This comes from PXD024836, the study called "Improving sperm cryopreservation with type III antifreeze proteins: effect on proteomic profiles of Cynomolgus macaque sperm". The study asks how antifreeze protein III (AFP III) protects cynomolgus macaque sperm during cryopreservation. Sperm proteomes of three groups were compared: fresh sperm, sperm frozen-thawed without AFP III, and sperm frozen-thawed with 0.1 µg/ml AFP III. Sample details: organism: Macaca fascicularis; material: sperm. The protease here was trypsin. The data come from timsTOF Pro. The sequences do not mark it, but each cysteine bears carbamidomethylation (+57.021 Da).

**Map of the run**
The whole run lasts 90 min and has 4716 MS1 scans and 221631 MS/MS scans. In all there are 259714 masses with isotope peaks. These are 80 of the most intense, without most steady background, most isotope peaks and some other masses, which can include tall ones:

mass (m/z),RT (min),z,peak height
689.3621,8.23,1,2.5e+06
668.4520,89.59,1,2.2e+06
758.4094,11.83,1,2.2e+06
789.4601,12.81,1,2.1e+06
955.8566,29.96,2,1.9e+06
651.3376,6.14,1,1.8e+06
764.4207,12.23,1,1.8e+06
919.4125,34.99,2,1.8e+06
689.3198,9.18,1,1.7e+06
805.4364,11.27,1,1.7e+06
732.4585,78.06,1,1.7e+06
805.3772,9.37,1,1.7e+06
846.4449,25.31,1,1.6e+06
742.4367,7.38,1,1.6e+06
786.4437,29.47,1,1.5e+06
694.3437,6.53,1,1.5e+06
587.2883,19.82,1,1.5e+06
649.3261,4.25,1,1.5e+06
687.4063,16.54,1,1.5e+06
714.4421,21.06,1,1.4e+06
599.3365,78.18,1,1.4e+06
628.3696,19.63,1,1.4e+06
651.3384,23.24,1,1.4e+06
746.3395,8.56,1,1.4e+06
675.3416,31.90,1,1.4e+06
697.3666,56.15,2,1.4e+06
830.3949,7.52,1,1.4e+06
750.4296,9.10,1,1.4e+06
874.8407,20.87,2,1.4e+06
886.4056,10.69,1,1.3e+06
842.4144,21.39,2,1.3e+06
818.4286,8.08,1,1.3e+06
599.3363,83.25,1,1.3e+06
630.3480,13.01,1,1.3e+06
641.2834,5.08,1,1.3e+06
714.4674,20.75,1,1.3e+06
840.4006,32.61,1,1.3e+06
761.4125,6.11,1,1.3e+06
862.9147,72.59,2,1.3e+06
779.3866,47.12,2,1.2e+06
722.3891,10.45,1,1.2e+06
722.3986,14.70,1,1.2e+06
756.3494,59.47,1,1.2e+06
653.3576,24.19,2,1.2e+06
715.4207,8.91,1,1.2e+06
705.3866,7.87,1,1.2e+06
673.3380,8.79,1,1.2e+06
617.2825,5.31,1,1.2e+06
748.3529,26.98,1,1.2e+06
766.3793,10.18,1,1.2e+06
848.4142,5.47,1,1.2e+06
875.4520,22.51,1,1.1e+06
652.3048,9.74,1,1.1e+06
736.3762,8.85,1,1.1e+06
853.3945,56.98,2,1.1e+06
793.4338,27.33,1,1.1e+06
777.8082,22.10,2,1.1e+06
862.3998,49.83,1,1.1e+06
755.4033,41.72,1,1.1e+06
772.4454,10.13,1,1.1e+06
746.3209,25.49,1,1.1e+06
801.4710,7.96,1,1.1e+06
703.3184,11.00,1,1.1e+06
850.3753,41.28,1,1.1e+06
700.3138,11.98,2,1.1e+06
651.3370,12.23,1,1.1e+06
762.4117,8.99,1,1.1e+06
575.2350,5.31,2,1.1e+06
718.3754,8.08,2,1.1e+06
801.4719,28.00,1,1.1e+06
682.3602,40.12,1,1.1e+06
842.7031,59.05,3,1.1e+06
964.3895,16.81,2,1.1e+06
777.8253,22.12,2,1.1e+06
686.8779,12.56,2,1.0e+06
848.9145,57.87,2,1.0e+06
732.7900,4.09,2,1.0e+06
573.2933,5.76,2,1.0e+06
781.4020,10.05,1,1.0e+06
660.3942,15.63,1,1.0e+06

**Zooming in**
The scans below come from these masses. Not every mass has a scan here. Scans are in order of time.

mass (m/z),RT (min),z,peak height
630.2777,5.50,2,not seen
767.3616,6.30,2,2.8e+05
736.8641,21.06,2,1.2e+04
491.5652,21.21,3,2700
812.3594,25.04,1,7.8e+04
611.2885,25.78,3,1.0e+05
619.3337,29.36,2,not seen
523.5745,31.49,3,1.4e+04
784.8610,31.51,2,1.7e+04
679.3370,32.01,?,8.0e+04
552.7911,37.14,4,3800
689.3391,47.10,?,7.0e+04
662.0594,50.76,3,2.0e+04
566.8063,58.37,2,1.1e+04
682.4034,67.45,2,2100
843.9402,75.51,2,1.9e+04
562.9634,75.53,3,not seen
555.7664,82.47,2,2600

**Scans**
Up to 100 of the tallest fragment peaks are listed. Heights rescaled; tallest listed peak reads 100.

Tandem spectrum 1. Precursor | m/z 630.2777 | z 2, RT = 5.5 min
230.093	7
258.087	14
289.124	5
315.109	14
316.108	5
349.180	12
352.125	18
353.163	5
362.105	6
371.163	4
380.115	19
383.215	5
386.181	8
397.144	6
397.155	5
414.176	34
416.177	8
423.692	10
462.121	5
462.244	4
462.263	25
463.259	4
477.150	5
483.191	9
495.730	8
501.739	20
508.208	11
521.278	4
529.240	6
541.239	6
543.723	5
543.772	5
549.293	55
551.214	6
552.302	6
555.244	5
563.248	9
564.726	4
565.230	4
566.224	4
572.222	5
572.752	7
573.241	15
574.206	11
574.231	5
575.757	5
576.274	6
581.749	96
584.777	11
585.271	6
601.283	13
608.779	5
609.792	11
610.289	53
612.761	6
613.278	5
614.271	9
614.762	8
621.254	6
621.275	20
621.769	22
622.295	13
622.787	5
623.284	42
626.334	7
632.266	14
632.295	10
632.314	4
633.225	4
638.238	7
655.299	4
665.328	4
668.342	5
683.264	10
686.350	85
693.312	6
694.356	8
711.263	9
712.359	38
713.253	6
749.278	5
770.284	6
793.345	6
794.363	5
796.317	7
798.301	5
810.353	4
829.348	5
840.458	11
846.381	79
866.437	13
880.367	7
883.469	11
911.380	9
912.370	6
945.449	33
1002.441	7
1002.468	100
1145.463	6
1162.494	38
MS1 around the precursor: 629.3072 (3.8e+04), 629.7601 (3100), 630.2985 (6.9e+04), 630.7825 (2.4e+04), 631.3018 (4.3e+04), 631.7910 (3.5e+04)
First choice: PCGVCHSLSSR
Confidence: very high
Next best: -
Peak identities: 230.093 -> a2 | 258.087 -> b2 | 315.109 -> b3 | 349.180 -> y3 | 386.181 -> a4 | 414.176 -> b4 | 423.692 -> y7^2+ | 462.263 -> y4 | 477.150 -> internal CGVC | 501.739 -> y9^2+ | 549.293 -> y5 | 572.752 -> y10-18^2+ | 573.241 -> y10-17^2+ | 574.206 -> b5 | 581.749 -> y10^2+ | 621.275 -> precursor-18^2+ | 621.769 -> precursor-17^2+ | 668.342 -> y6-18 | 683.264 -> a6 | 686.350 -> y6 | 711.263 -> b6 | 798.301 -> b7 | 829.348 -> y7-17 | 846.381 -> y7 | 911.380 -> b8 | 945.449 -> y8 | 1002.468 -> y9 | 1145.463 -> y10-17 | 1162.494 -> y10

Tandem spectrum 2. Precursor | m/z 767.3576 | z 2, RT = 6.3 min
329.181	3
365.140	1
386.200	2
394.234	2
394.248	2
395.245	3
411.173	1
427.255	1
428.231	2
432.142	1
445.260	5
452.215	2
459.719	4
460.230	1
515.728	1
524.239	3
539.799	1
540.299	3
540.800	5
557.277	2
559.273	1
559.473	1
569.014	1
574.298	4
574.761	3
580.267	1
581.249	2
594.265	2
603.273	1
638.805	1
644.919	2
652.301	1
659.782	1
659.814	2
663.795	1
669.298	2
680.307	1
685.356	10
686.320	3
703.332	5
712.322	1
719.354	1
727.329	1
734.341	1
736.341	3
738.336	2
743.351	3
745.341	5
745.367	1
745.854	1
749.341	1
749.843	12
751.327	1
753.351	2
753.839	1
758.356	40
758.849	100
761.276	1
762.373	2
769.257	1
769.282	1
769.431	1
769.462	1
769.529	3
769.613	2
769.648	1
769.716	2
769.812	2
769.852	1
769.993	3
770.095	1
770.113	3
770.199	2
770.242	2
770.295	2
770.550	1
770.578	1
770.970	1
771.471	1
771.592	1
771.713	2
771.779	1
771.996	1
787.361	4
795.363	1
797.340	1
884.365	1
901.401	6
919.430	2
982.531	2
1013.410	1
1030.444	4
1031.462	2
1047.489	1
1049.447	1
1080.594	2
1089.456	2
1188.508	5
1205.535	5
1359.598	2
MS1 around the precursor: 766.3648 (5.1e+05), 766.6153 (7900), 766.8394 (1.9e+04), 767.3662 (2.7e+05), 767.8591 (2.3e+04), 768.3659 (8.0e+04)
First choice: QSIGTENTEENRR
Confidence: very high
Next best: -
Peak identities: 329.181 -> b3 | 386.200 -> b4 | 428.231 -> y3-17 | 445.260 -> y3 | 459.719 -> y7^2+ | 515.728 -> y8-17^2+ | 524.239 -> y8^2+ | 557.277 -> y4-17 | 574.298 -> y4 | 574.761 -> y9^2+ | 594.265 -> y10-18^2+ | 603.273 -> y10^2+ | 659.814 -> y11^2+ | 680.307 -> b12^2+ | 686.320 -> y5-17 | 703.332 -> y12^2+ | 712.322 -> b7-18 | 758.356 -> precursor-18^2+ | 758.849 -> precursor-17^2+ | 787.361 -> y6-17 | 901.401 -> y7-17 | 1030.444 -> y8-17 | 1047.489 -> y8 | 1089.456 -> b10 | 1188.508 -> y10-17 | 1205.535 -> y10 | 1359.598 -> b12

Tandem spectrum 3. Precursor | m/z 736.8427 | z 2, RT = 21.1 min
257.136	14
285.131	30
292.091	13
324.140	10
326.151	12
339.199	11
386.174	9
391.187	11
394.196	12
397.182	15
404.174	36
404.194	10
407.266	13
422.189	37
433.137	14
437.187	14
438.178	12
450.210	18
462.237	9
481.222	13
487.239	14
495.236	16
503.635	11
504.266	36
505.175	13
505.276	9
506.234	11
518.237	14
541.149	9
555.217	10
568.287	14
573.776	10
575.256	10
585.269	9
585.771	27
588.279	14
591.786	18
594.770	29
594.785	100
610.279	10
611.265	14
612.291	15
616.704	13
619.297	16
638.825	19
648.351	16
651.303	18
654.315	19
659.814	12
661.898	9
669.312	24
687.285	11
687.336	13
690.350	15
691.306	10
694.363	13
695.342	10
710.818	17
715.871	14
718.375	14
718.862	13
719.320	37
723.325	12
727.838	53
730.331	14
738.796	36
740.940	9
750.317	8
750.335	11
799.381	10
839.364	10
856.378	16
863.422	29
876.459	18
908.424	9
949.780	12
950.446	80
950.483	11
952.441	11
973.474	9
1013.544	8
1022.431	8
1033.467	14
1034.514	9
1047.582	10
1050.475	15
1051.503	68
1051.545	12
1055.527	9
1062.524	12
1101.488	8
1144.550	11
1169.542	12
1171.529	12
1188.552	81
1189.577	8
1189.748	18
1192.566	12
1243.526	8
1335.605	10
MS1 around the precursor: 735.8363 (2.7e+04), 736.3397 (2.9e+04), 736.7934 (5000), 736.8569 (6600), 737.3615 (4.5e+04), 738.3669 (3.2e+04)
First choice: HFHTSIMDLSER
Confidence: very high
Next best: -
Peak identities: 257.136 -> a2 | 285.131 -> b2 | 391.187 -> y3 | 394.196 -> a3 | 404.174 -> b3-18 | 422.189 -> b3 | 487.239 -> y4-17 | 504.266 -> y4 | 585.269 -> b10^2+ | 585.771 -> y10-18^2+ | 594.785 -> y10^2+ | 610.279 -> b5 | 619.297 -> y5 | 659.814 -> y11-17^2+ | 727.838 -> precursor-18^2+ | 750.335 -> y6 | 863.422 -> y7 | 950.446 -> y8 | 1033.467 -> y9-18 | 1051.503 -> y9 | 1169.542 -> b10 | 1171.529 -> y10-17 | 1188.552 -> y10 | 1335.605 -> y11

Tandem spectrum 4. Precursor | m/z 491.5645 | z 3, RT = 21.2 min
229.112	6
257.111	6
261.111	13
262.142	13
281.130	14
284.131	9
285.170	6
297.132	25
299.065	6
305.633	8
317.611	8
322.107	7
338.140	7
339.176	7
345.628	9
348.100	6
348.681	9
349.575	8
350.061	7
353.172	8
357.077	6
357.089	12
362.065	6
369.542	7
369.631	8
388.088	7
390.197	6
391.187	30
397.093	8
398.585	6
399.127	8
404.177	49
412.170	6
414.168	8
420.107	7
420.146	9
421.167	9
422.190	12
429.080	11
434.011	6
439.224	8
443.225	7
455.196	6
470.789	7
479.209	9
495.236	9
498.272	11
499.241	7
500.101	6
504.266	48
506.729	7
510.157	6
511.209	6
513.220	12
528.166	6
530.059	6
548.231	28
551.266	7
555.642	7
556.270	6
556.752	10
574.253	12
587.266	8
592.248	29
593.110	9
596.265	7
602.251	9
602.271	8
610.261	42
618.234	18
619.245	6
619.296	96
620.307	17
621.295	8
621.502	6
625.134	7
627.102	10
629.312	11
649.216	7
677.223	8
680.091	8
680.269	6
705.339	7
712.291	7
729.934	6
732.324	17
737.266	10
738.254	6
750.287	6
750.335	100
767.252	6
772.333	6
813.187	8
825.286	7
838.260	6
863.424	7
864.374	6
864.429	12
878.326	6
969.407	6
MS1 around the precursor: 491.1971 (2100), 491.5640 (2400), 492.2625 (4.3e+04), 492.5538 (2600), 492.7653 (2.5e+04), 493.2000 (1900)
The same neutral mass as scan 3, in a different charge state and at about the same time. The peaks in common include scan 3's b3, y3, y4, y5, y6 and y7.
First choice: HFHTSIMDLSER
Confidence: very high
Next best: -
Peak identities: 305.633 -> b5^2+ | 353.172 -> b6-18^2+ | 391.187 -> y3 | 404.177 -> b3-18 | 422.190 -> b3 | 439.224 -> internal HTSI | 504.266 -> y4 | 592.248 -> b5-18 | 602.271 -> y5-17 | 610.261 -> b5 | 619.296 -> y5 | 705.339 -> b6-18 | 732.324 -> y6-18 | 750.335 -> y6 | 863.424 -> y7 | 969.407 -> b8

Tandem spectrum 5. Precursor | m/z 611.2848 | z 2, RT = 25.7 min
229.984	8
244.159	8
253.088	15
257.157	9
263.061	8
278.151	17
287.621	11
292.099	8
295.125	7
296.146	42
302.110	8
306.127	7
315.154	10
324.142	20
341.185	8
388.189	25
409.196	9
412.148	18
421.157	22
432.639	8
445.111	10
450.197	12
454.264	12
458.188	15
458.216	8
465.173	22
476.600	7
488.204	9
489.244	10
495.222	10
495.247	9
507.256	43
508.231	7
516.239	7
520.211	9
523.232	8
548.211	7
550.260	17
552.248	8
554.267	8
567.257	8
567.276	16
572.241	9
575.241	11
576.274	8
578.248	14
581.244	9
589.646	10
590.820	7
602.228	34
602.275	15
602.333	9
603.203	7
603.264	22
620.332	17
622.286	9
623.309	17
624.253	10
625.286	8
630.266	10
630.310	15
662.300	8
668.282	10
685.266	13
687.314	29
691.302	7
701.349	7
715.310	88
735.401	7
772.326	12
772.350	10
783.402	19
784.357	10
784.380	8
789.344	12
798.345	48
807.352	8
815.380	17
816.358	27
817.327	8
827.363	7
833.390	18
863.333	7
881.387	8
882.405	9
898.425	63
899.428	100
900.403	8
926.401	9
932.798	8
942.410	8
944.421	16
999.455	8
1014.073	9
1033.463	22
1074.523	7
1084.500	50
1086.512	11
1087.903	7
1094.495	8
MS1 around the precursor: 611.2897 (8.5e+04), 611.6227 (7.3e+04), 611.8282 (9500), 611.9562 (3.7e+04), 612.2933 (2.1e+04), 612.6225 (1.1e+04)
First choice: HWDYLTQMK
Confidence: very high
Next best: -
Peak identities: 278.151 -> y2 | 296.146 -> a2 | 324.142 -> b2 | 421.157 -> b3-18 | 465.173 -> internal WDY | 489.244 -> y4-18 | 507.256 -> y4 | 602.228 -> b4 | 602.275 -> precursor-18^2+ | 602.333 -> y5-18 | 620.332 -> y5 | 687.314 -> a5 | 715.310 -> b5 | 783.402 -> y6 | 798.345 -> b6-18 | 816.358 -> b6 | 898.425 -> y7 | 926.401 -> b7-18 | 944.421 -> b7 | 1084.500 -> y8

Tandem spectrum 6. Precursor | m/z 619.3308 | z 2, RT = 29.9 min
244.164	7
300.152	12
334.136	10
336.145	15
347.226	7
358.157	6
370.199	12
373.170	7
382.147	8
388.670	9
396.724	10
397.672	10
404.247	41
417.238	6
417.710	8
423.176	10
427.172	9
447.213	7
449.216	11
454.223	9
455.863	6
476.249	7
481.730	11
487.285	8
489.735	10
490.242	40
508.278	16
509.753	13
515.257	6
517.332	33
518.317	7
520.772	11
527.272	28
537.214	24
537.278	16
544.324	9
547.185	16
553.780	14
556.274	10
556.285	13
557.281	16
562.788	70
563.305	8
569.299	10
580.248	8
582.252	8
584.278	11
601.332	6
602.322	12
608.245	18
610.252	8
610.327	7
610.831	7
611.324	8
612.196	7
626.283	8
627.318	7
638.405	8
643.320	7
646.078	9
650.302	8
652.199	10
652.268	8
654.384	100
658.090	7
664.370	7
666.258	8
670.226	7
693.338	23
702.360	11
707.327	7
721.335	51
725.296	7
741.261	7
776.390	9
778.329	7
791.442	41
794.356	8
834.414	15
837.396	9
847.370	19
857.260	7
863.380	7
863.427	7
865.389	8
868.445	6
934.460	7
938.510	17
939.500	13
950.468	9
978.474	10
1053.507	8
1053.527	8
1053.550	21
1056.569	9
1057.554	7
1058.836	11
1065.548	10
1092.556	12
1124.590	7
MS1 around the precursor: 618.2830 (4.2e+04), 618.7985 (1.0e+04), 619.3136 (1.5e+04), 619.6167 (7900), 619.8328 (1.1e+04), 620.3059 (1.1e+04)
First choice: LADFHHIGSIK
Confidence: very high
Next best: -
Peak identities: 300.152 -> b3 | 334.136 -> internal ADF | 347.226 -> y3 | 404.247 -> y4 | 417.710 -> b7^2+ | 447.213 -> b4 | 489.735 -> b9^2+ | 517.332 -> y5 | 527.272 -> y9^2+ | 537.214 -> internal DFHH | 537.278 -> b10-18^2+ | 553.780 -> y10-18^2+ | 556.285 -> a5 | 562.788 -> y10^2+ | 584.278 -> b5 | 610.327 -> precursor-18^2+ | 610.831 -> precursor-17^2+ | 654.384 -> y6 | 693.338 -> a6 | 721.335 -> b6 | 791.442 -> y7 | 834.414 -> b7 | 938.510 -> y8 | 950.468 -> a9 | 978.474 -> b9 | 1053.550 -> y9 | 1124.590 -> y10

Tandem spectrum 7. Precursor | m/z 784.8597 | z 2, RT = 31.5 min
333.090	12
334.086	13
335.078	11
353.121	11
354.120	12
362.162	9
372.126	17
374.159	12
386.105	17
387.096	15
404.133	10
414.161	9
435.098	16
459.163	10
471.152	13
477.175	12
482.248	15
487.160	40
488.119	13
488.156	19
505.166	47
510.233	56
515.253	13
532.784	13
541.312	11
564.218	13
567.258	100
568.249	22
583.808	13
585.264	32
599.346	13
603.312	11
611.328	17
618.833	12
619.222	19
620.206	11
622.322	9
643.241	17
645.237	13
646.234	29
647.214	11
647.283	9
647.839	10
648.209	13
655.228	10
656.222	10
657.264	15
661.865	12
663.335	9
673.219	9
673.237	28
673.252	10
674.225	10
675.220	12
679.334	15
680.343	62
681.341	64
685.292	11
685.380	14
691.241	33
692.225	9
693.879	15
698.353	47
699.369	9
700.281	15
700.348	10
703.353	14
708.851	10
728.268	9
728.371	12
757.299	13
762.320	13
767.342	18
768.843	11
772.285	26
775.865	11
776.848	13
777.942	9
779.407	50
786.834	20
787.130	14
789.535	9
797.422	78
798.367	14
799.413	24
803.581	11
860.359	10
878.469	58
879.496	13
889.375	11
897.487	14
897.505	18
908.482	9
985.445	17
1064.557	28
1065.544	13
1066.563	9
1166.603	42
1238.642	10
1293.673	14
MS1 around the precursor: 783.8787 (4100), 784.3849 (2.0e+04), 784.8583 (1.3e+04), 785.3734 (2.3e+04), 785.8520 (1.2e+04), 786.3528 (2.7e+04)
First choice: unassigned

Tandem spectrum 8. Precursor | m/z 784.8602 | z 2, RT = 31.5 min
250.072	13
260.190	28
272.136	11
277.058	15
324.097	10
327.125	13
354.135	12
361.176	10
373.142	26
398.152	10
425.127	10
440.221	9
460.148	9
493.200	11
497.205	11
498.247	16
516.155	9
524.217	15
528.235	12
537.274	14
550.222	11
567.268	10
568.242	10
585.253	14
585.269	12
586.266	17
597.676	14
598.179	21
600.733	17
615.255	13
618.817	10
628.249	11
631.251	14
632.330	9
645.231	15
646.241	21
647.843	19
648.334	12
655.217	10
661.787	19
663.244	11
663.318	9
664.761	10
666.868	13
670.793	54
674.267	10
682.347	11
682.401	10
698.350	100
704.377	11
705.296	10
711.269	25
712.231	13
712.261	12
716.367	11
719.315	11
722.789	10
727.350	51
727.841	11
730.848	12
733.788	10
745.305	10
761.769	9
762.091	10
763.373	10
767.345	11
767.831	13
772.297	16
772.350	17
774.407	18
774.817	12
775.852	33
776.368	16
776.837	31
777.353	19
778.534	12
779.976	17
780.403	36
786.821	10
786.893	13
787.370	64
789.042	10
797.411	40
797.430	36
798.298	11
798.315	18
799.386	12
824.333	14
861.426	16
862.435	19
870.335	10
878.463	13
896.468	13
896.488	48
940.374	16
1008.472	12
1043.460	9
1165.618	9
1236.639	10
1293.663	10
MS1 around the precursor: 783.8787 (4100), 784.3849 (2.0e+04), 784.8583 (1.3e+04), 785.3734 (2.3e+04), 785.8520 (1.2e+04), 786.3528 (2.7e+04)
First choice: DCGAT[Dehydrated]WVVLGHSER
Confidence: high
Next best: -
Peak identities: 567.268 -> y5-18 | 568.242 -> y5-17 | 585.269 -> y5 | 618.817 -> y11^2+ | 655.217 -> b6-18 | 698.350 -> y6 | 727.350 -> y13^2+ | 772.297 -> b7 | 775.852 -> precursor-18^2+ | 780.403 -> y7-17 | 797.430 -> y7 | 878.463 -> y8-18 | 896.488 -> y8 | 1165.618 -> y10 | 1236.639 -> y11 | 1293.663 -> y12

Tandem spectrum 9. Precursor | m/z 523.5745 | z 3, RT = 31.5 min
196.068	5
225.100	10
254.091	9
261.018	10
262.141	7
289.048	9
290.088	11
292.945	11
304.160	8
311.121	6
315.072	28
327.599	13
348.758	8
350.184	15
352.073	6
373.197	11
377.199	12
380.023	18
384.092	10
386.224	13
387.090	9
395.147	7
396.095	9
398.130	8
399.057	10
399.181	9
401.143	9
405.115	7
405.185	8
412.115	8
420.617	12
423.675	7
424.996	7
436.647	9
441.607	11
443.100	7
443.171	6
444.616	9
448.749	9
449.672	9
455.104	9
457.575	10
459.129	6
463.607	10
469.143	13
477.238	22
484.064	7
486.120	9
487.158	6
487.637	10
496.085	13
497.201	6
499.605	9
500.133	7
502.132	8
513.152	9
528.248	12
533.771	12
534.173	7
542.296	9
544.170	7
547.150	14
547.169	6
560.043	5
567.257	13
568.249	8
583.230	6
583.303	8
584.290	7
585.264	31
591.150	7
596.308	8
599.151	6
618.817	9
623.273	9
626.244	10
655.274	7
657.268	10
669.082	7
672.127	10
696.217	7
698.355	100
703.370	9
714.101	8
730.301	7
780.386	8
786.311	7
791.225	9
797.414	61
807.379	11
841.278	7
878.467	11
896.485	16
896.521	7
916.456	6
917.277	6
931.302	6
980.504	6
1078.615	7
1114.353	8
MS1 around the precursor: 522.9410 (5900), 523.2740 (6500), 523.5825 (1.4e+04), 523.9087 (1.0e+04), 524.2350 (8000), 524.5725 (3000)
Same neutral mass as scan 8, in a different charge state and at about the same time. The peaks in common include that scan's y5, y6, y7, y8 and y11^2+.
First choice: DCGAT[Dehydrated]WVVLGHSER
Confidence: high
Next best: -
Peak identities: 304.160 -> y2 | 315.072 -> b3-18 | 448.749 -> y8^2+ | 469.143 -> b5-18 | 487.158 -> b5 | 528.248 -> y4 | 567.257 -> y5-18 | 568.249 -> y5-17 | 583.303 -> y10^2+ | 585.264 -> y5 | 618.817 -> y11^2+ | 698.355 -> y6 | 780.386 -> y7-17 | 797.414 -> y7 | 878.467 -> y8-18 | 896.485 -> y8

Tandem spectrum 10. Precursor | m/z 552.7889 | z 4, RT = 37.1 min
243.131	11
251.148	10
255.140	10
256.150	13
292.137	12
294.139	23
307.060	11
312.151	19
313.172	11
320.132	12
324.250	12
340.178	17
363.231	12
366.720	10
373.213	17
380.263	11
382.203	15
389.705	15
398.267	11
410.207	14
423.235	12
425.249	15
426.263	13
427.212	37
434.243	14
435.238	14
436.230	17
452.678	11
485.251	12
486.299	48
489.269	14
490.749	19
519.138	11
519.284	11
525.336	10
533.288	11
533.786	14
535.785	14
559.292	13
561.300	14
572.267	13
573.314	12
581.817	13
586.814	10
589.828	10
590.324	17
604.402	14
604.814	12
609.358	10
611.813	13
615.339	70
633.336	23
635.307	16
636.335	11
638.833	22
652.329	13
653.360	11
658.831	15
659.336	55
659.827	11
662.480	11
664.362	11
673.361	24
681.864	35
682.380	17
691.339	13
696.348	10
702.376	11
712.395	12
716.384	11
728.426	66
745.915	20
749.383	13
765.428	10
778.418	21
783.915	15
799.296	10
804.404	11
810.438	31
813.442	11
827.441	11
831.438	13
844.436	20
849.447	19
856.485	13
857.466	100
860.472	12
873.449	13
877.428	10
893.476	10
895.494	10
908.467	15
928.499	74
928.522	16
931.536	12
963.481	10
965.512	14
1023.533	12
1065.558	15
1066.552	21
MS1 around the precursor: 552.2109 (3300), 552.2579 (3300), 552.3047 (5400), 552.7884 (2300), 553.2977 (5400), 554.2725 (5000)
First choice: YPELSQKPSIHAELELTPR
Confidence: very high
Next best: -
Peak identities: 255.140 -> y2-17 | 373.213 -> y3 | 427.212 -> internal PELS | 486.299 -> y4 | 533.288 -> y9^2+ | 533.786 -> y9^2+ 13C | 572.267 -> b5-18 | 589.828 -> y10^2+ | 615.339 -> y5 | 633.336 -> y11^2+ | 635.307 -> internal PSIHAE | 673.361 -> y12-17^2+ | 681.864 -> y12^2+ | 682.380 -> y18^3+ | 728.426 -> y6 | 745.915 -> y13^2+ | 844.436 -> y15-18^2+ | 857.466 -> y7 | 928.499 -> y8 | 965.512 -> y17-18^2+ | 1065.558 -> y9

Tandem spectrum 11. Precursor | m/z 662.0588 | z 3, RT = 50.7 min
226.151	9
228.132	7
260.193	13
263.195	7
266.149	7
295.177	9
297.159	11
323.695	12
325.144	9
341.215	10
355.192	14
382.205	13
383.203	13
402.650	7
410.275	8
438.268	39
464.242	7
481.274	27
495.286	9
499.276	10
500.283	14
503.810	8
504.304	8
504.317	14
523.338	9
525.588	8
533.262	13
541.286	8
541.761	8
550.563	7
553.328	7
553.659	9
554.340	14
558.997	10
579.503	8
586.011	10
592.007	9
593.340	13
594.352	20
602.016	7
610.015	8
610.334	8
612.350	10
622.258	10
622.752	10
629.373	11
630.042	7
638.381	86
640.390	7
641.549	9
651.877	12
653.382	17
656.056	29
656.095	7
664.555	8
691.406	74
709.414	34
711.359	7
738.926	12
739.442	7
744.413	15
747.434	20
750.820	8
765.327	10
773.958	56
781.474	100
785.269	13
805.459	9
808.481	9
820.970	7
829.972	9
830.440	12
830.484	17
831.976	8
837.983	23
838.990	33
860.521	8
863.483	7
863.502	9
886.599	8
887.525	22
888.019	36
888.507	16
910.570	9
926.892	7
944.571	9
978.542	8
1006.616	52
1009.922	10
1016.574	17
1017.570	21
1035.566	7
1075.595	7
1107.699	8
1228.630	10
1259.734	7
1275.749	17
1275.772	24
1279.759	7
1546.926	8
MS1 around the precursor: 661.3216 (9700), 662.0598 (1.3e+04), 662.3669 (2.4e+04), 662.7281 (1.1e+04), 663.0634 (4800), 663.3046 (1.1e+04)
First choice: PLVQATVPATPKPPVLDLK
Confidence: very high
Next best: -
Peak identities: 226.151 -> internal PK | 228.132 -> internal VQ | 260.193 -> y2 | 341.215 -> internal LVQ | 410.275 -> a4 | 438.268 -> b4 | 495.286 -> internal PATPK | 503.810 -> y9^2+ | 554.340 -> y10^2+ | 593.340 -> b6-17 | 629.373 -> y12-18^2+ | 638.381 -> y12^2+ | 656.056 -> precursor-18^3+ | 691.406 -> b7-18 | 709.414 -> b7 | 773.958 -> y15^2+ | 781.474 -> y7 | 837.983 -> y16^2+ | 887.525 -> y17^2+ | 888.019 -> y17^2+ 13C | 978.542 -> b10 | 1006.616 -> y9 | 1075.595 -> b11 | 1107.699 -> y10 | 1275.772 -> y12 | 1546.926 -> y15

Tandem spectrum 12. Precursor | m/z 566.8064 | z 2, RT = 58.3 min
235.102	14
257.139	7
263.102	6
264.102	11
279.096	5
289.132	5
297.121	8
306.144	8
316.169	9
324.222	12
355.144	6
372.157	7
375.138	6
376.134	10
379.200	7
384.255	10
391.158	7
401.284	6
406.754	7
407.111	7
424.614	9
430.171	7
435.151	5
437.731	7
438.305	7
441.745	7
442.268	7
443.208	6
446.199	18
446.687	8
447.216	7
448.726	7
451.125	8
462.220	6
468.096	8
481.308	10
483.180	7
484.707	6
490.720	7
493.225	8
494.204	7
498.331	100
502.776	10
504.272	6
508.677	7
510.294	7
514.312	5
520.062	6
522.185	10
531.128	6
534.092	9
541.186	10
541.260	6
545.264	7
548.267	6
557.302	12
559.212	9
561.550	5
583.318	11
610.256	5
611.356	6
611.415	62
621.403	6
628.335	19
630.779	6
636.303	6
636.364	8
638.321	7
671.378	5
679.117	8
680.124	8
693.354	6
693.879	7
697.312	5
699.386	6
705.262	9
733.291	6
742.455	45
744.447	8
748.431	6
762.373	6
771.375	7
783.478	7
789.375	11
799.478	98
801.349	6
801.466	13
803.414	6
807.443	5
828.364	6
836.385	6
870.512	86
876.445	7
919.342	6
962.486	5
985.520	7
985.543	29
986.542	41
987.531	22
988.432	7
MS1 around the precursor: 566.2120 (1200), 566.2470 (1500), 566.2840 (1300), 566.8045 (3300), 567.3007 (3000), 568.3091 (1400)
First choice: FDAGMLPLIR
Confidence: very high
Next best: -
Peak identities: 235.102 -> a2 | 263.102 -> b2 | 306.144 -> a3 | 324.222 -> internal LPL | 384.255 -> y3-17 | 391.158 -> b4 | 401.284 -> y3 | 481.308 -> y4-17 | 498.331 -> y4 | 611.415 -> y5 | 742.455 -> y6 | 799.478 -> y7 | 870.512 -> y8 | 985.543 -> y9

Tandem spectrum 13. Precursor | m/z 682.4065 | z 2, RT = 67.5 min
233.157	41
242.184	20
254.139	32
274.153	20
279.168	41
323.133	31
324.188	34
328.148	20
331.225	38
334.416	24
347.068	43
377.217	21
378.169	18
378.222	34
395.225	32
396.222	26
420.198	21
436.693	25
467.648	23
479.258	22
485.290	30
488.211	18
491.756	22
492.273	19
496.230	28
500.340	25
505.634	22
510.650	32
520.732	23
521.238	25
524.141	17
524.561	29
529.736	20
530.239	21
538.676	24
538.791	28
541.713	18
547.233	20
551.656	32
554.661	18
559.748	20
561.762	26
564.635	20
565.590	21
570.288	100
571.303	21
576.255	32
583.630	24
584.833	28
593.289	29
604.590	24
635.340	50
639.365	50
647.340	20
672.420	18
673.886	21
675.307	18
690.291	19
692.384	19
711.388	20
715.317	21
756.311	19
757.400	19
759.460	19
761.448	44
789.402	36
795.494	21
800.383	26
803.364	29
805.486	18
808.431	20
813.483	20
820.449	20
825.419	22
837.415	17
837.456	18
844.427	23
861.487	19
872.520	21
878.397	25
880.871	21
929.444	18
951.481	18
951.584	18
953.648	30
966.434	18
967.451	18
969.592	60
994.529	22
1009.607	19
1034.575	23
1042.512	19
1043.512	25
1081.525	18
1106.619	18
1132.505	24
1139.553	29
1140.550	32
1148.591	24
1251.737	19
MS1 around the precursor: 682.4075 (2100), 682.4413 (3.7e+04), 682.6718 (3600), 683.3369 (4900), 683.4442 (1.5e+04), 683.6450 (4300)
First choice: LE[Dehydrated]VAPISDIIAIK
Confidence: low
Next best: -
Peak identities: 242.184 -> y2-18 | 324.188 -> b3 | 331.225 -> y3 | 377.217 -> b4-18 | 395.225 -> b4 | 485.290 -> y9^2+ | 492.273 -> b5 | 672.420 -> y6 | 673.886 -> precursor-17^2+ | 692.384 -> b7 | 759.460 -> y7 | 789.402 -> b8-18 | 872.520 -> y8 | 951.584 -> y9-18 | 969.592 -> y9

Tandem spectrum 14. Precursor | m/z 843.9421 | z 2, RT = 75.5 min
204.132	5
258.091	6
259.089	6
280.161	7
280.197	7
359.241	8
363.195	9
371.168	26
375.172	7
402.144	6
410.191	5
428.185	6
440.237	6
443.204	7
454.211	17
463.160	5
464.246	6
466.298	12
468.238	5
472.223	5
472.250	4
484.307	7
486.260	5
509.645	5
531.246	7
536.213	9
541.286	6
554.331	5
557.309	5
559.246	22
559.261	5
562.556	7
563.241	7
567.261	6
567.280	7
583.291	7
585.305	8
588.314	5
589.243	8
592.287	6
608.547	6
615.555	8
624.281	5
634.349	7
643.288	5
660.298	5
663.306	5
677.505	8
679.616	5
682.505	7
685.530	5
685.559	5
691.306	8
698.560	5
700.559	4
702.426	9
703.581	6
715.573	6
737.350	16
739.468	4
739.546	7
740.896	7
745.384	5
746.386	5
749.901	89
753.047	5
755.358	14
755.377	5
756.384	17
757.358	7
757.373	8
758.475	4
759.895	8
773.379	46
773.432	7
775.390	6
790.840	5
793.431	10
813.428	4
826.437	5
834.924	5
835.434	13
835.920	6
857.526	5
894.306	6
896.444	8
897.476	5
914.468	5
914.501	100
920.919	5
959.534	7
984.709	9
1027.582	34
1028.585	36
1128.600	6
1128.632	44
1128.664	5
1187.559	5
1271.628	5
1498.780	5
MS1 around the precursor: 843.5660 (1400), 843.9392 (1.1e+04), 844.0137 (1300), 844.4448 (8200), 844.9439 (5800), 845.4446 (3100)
First choice: TSPCLTLPDVMLLAR
Confidence: very high
Next best: -
Peak identities: 359.241 -> y3 | 559.261 -> b5 | 585.305 -> internal PCLTL | 660.298 -> b6 | 702.426 -> y6 | 740.896 -> y13-18^2+ | 745.384 -> a7 | 749.901 -> y13^2+ | 755.377 -> b7-18 | 773.379 -> b7 | 793.431 -> y14^2+ | 834.924 -> precursor-18^2+ | 835.434 -> precursor-17^2+ | 897.476 -> y8-17 | 914.501 -> y8 | 1027.582 -> y9 | 1028.585 -> y9 13C | 1128.632 -> y10 | 1498.780 -> y13

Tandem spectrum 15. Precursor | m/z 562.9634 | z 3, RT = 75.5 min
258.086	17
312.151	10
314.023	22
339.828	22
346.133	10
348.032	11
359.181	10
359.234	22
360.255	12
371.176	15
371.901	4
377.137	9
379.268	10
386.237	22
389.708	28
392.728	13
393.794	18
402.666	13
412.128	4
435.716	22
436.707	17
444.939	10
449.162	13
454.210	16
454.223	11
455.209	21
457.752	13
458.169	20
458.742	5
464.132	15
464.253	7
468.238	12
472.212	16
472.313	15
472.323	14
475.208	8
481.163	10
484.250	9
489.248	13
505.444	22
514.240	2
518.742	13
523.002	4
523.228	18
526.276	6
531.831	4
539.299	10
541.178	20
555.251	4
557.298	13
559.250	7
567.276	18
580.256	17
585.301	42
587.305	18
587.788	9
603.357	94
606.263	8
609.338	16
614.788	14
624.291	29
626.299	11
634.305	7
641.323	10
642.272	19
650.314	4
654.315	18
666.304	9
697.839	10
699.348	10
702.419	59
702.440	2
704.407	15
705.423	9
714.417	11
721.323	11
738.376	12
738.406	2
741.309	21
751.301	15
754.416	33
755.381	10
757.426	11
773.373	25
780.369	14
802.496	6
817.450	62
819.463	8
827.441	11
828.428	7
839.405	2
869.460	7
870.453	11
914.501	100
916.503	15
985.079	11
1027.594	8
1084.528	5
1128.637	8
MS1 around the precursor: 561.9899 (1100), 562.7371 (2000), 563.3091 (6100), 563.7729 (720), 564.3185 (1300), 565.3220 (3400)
The same neutral mass as scan 14, in a different charge state and at about the same time. Shared peaks include that scan's b5, b7, y3, y6, y8, y9 and y10.
First choice: TSPCLTLPDVMLLAR
Confidence: very high
Next best: -
Peak identities: 312.151 -> internal PDV | 359.234 -> y3 | 457.752 -> y8^2+ | 472.323 -> y4 | 557.298 -> precursor-17^3+ | 559.250 -> b5 | 585.301 -> internal PCLTL | 603.357 -> y5 | 702.440 -> y6 | 755.381 -> b7-18 | 773.373 -> b7 | 817.450 -> y7 | 870.453 -> b8 | 914.501 -> y8 | 1027.594 -> y9 | 1084.528 -> b10 | 1128.637 -> y10

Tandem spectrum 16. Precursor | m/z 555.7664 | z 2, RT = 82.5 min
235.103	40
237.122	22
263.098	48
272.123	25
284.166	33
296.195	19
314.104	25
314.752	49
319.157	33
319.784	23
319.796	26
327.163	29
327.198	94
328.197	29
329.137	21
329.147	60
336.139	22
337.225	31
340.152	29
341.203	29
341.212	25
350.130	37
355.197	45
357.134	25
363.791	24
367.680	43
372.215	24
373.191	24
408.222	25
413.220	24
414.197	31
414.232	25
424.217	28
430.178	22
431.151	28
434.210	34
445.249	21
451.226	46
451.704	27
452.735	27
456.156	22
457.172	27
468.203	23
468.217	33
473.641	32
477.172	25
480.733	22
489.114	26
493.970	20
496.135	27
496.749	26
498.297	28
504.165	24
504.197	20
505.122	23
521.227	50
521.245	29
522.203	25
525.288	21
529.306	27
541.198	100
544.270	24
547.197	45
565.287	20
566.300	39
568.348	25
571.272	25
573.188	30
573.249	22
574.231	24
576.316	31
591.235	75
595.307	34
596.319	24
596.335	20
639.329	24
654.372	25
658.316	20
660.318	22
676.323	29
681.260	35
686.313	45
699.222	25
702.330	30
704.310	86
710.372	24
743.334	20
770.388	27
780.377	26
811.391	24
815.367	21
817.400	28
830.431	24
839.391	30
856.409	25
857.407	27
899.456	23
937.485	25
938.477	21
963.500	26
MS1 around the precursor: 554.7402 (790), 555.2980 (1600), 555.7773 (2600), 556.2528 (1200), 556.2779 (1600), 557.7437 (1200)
First choice: DFSPSGILGAF
Confidence: moderate
Next best: -
Peak identities: 235.103 -> a2 | 237.122 -> y2 | 263.098 -> b2 | 350.130 -> b3 | 591.235 -> b6 | 676.323 -> a7 | 686.313 -> b7-18 | 704.310 -> b7 | 817.400 -> b8 | 830.431 -> y9-18 | 856.409 -> b9-18

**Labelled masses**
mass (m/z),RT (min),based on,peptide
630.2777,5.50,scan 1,PCGVCHSLSSR
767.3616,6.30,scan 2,QSIGTENTEENRR
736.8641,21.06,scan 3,HFHTSIMDLSER
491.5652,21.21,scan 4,HFHTSIMDLSER
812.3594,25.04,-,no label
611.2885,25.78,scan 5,HWDYLTQMK
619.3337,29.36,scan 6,LADFHHIGSIK
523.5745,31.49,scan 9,DCGAT[Dehydrated]WVVLGHSER
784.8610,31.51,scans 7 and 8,DCGAT[Dehydrated]WVVLGHSER
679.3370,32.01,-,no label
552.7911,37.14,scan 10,YPELSQKPSIHAELELTPR
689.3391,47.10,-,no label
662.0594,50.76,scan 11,PLVQATVPATPKPPVLDLK
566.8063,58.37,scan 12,FDAGMLPLIR
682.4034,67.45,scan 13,LE[Dehydrated]VAPISDIIAIK (only a guess)
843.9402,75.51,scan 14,TSPCLTLPDVMLLAR
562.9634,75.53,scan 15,TSPCLTLPDVMLLAR
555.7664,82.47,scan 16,DFSPSGILGAF (uncertain)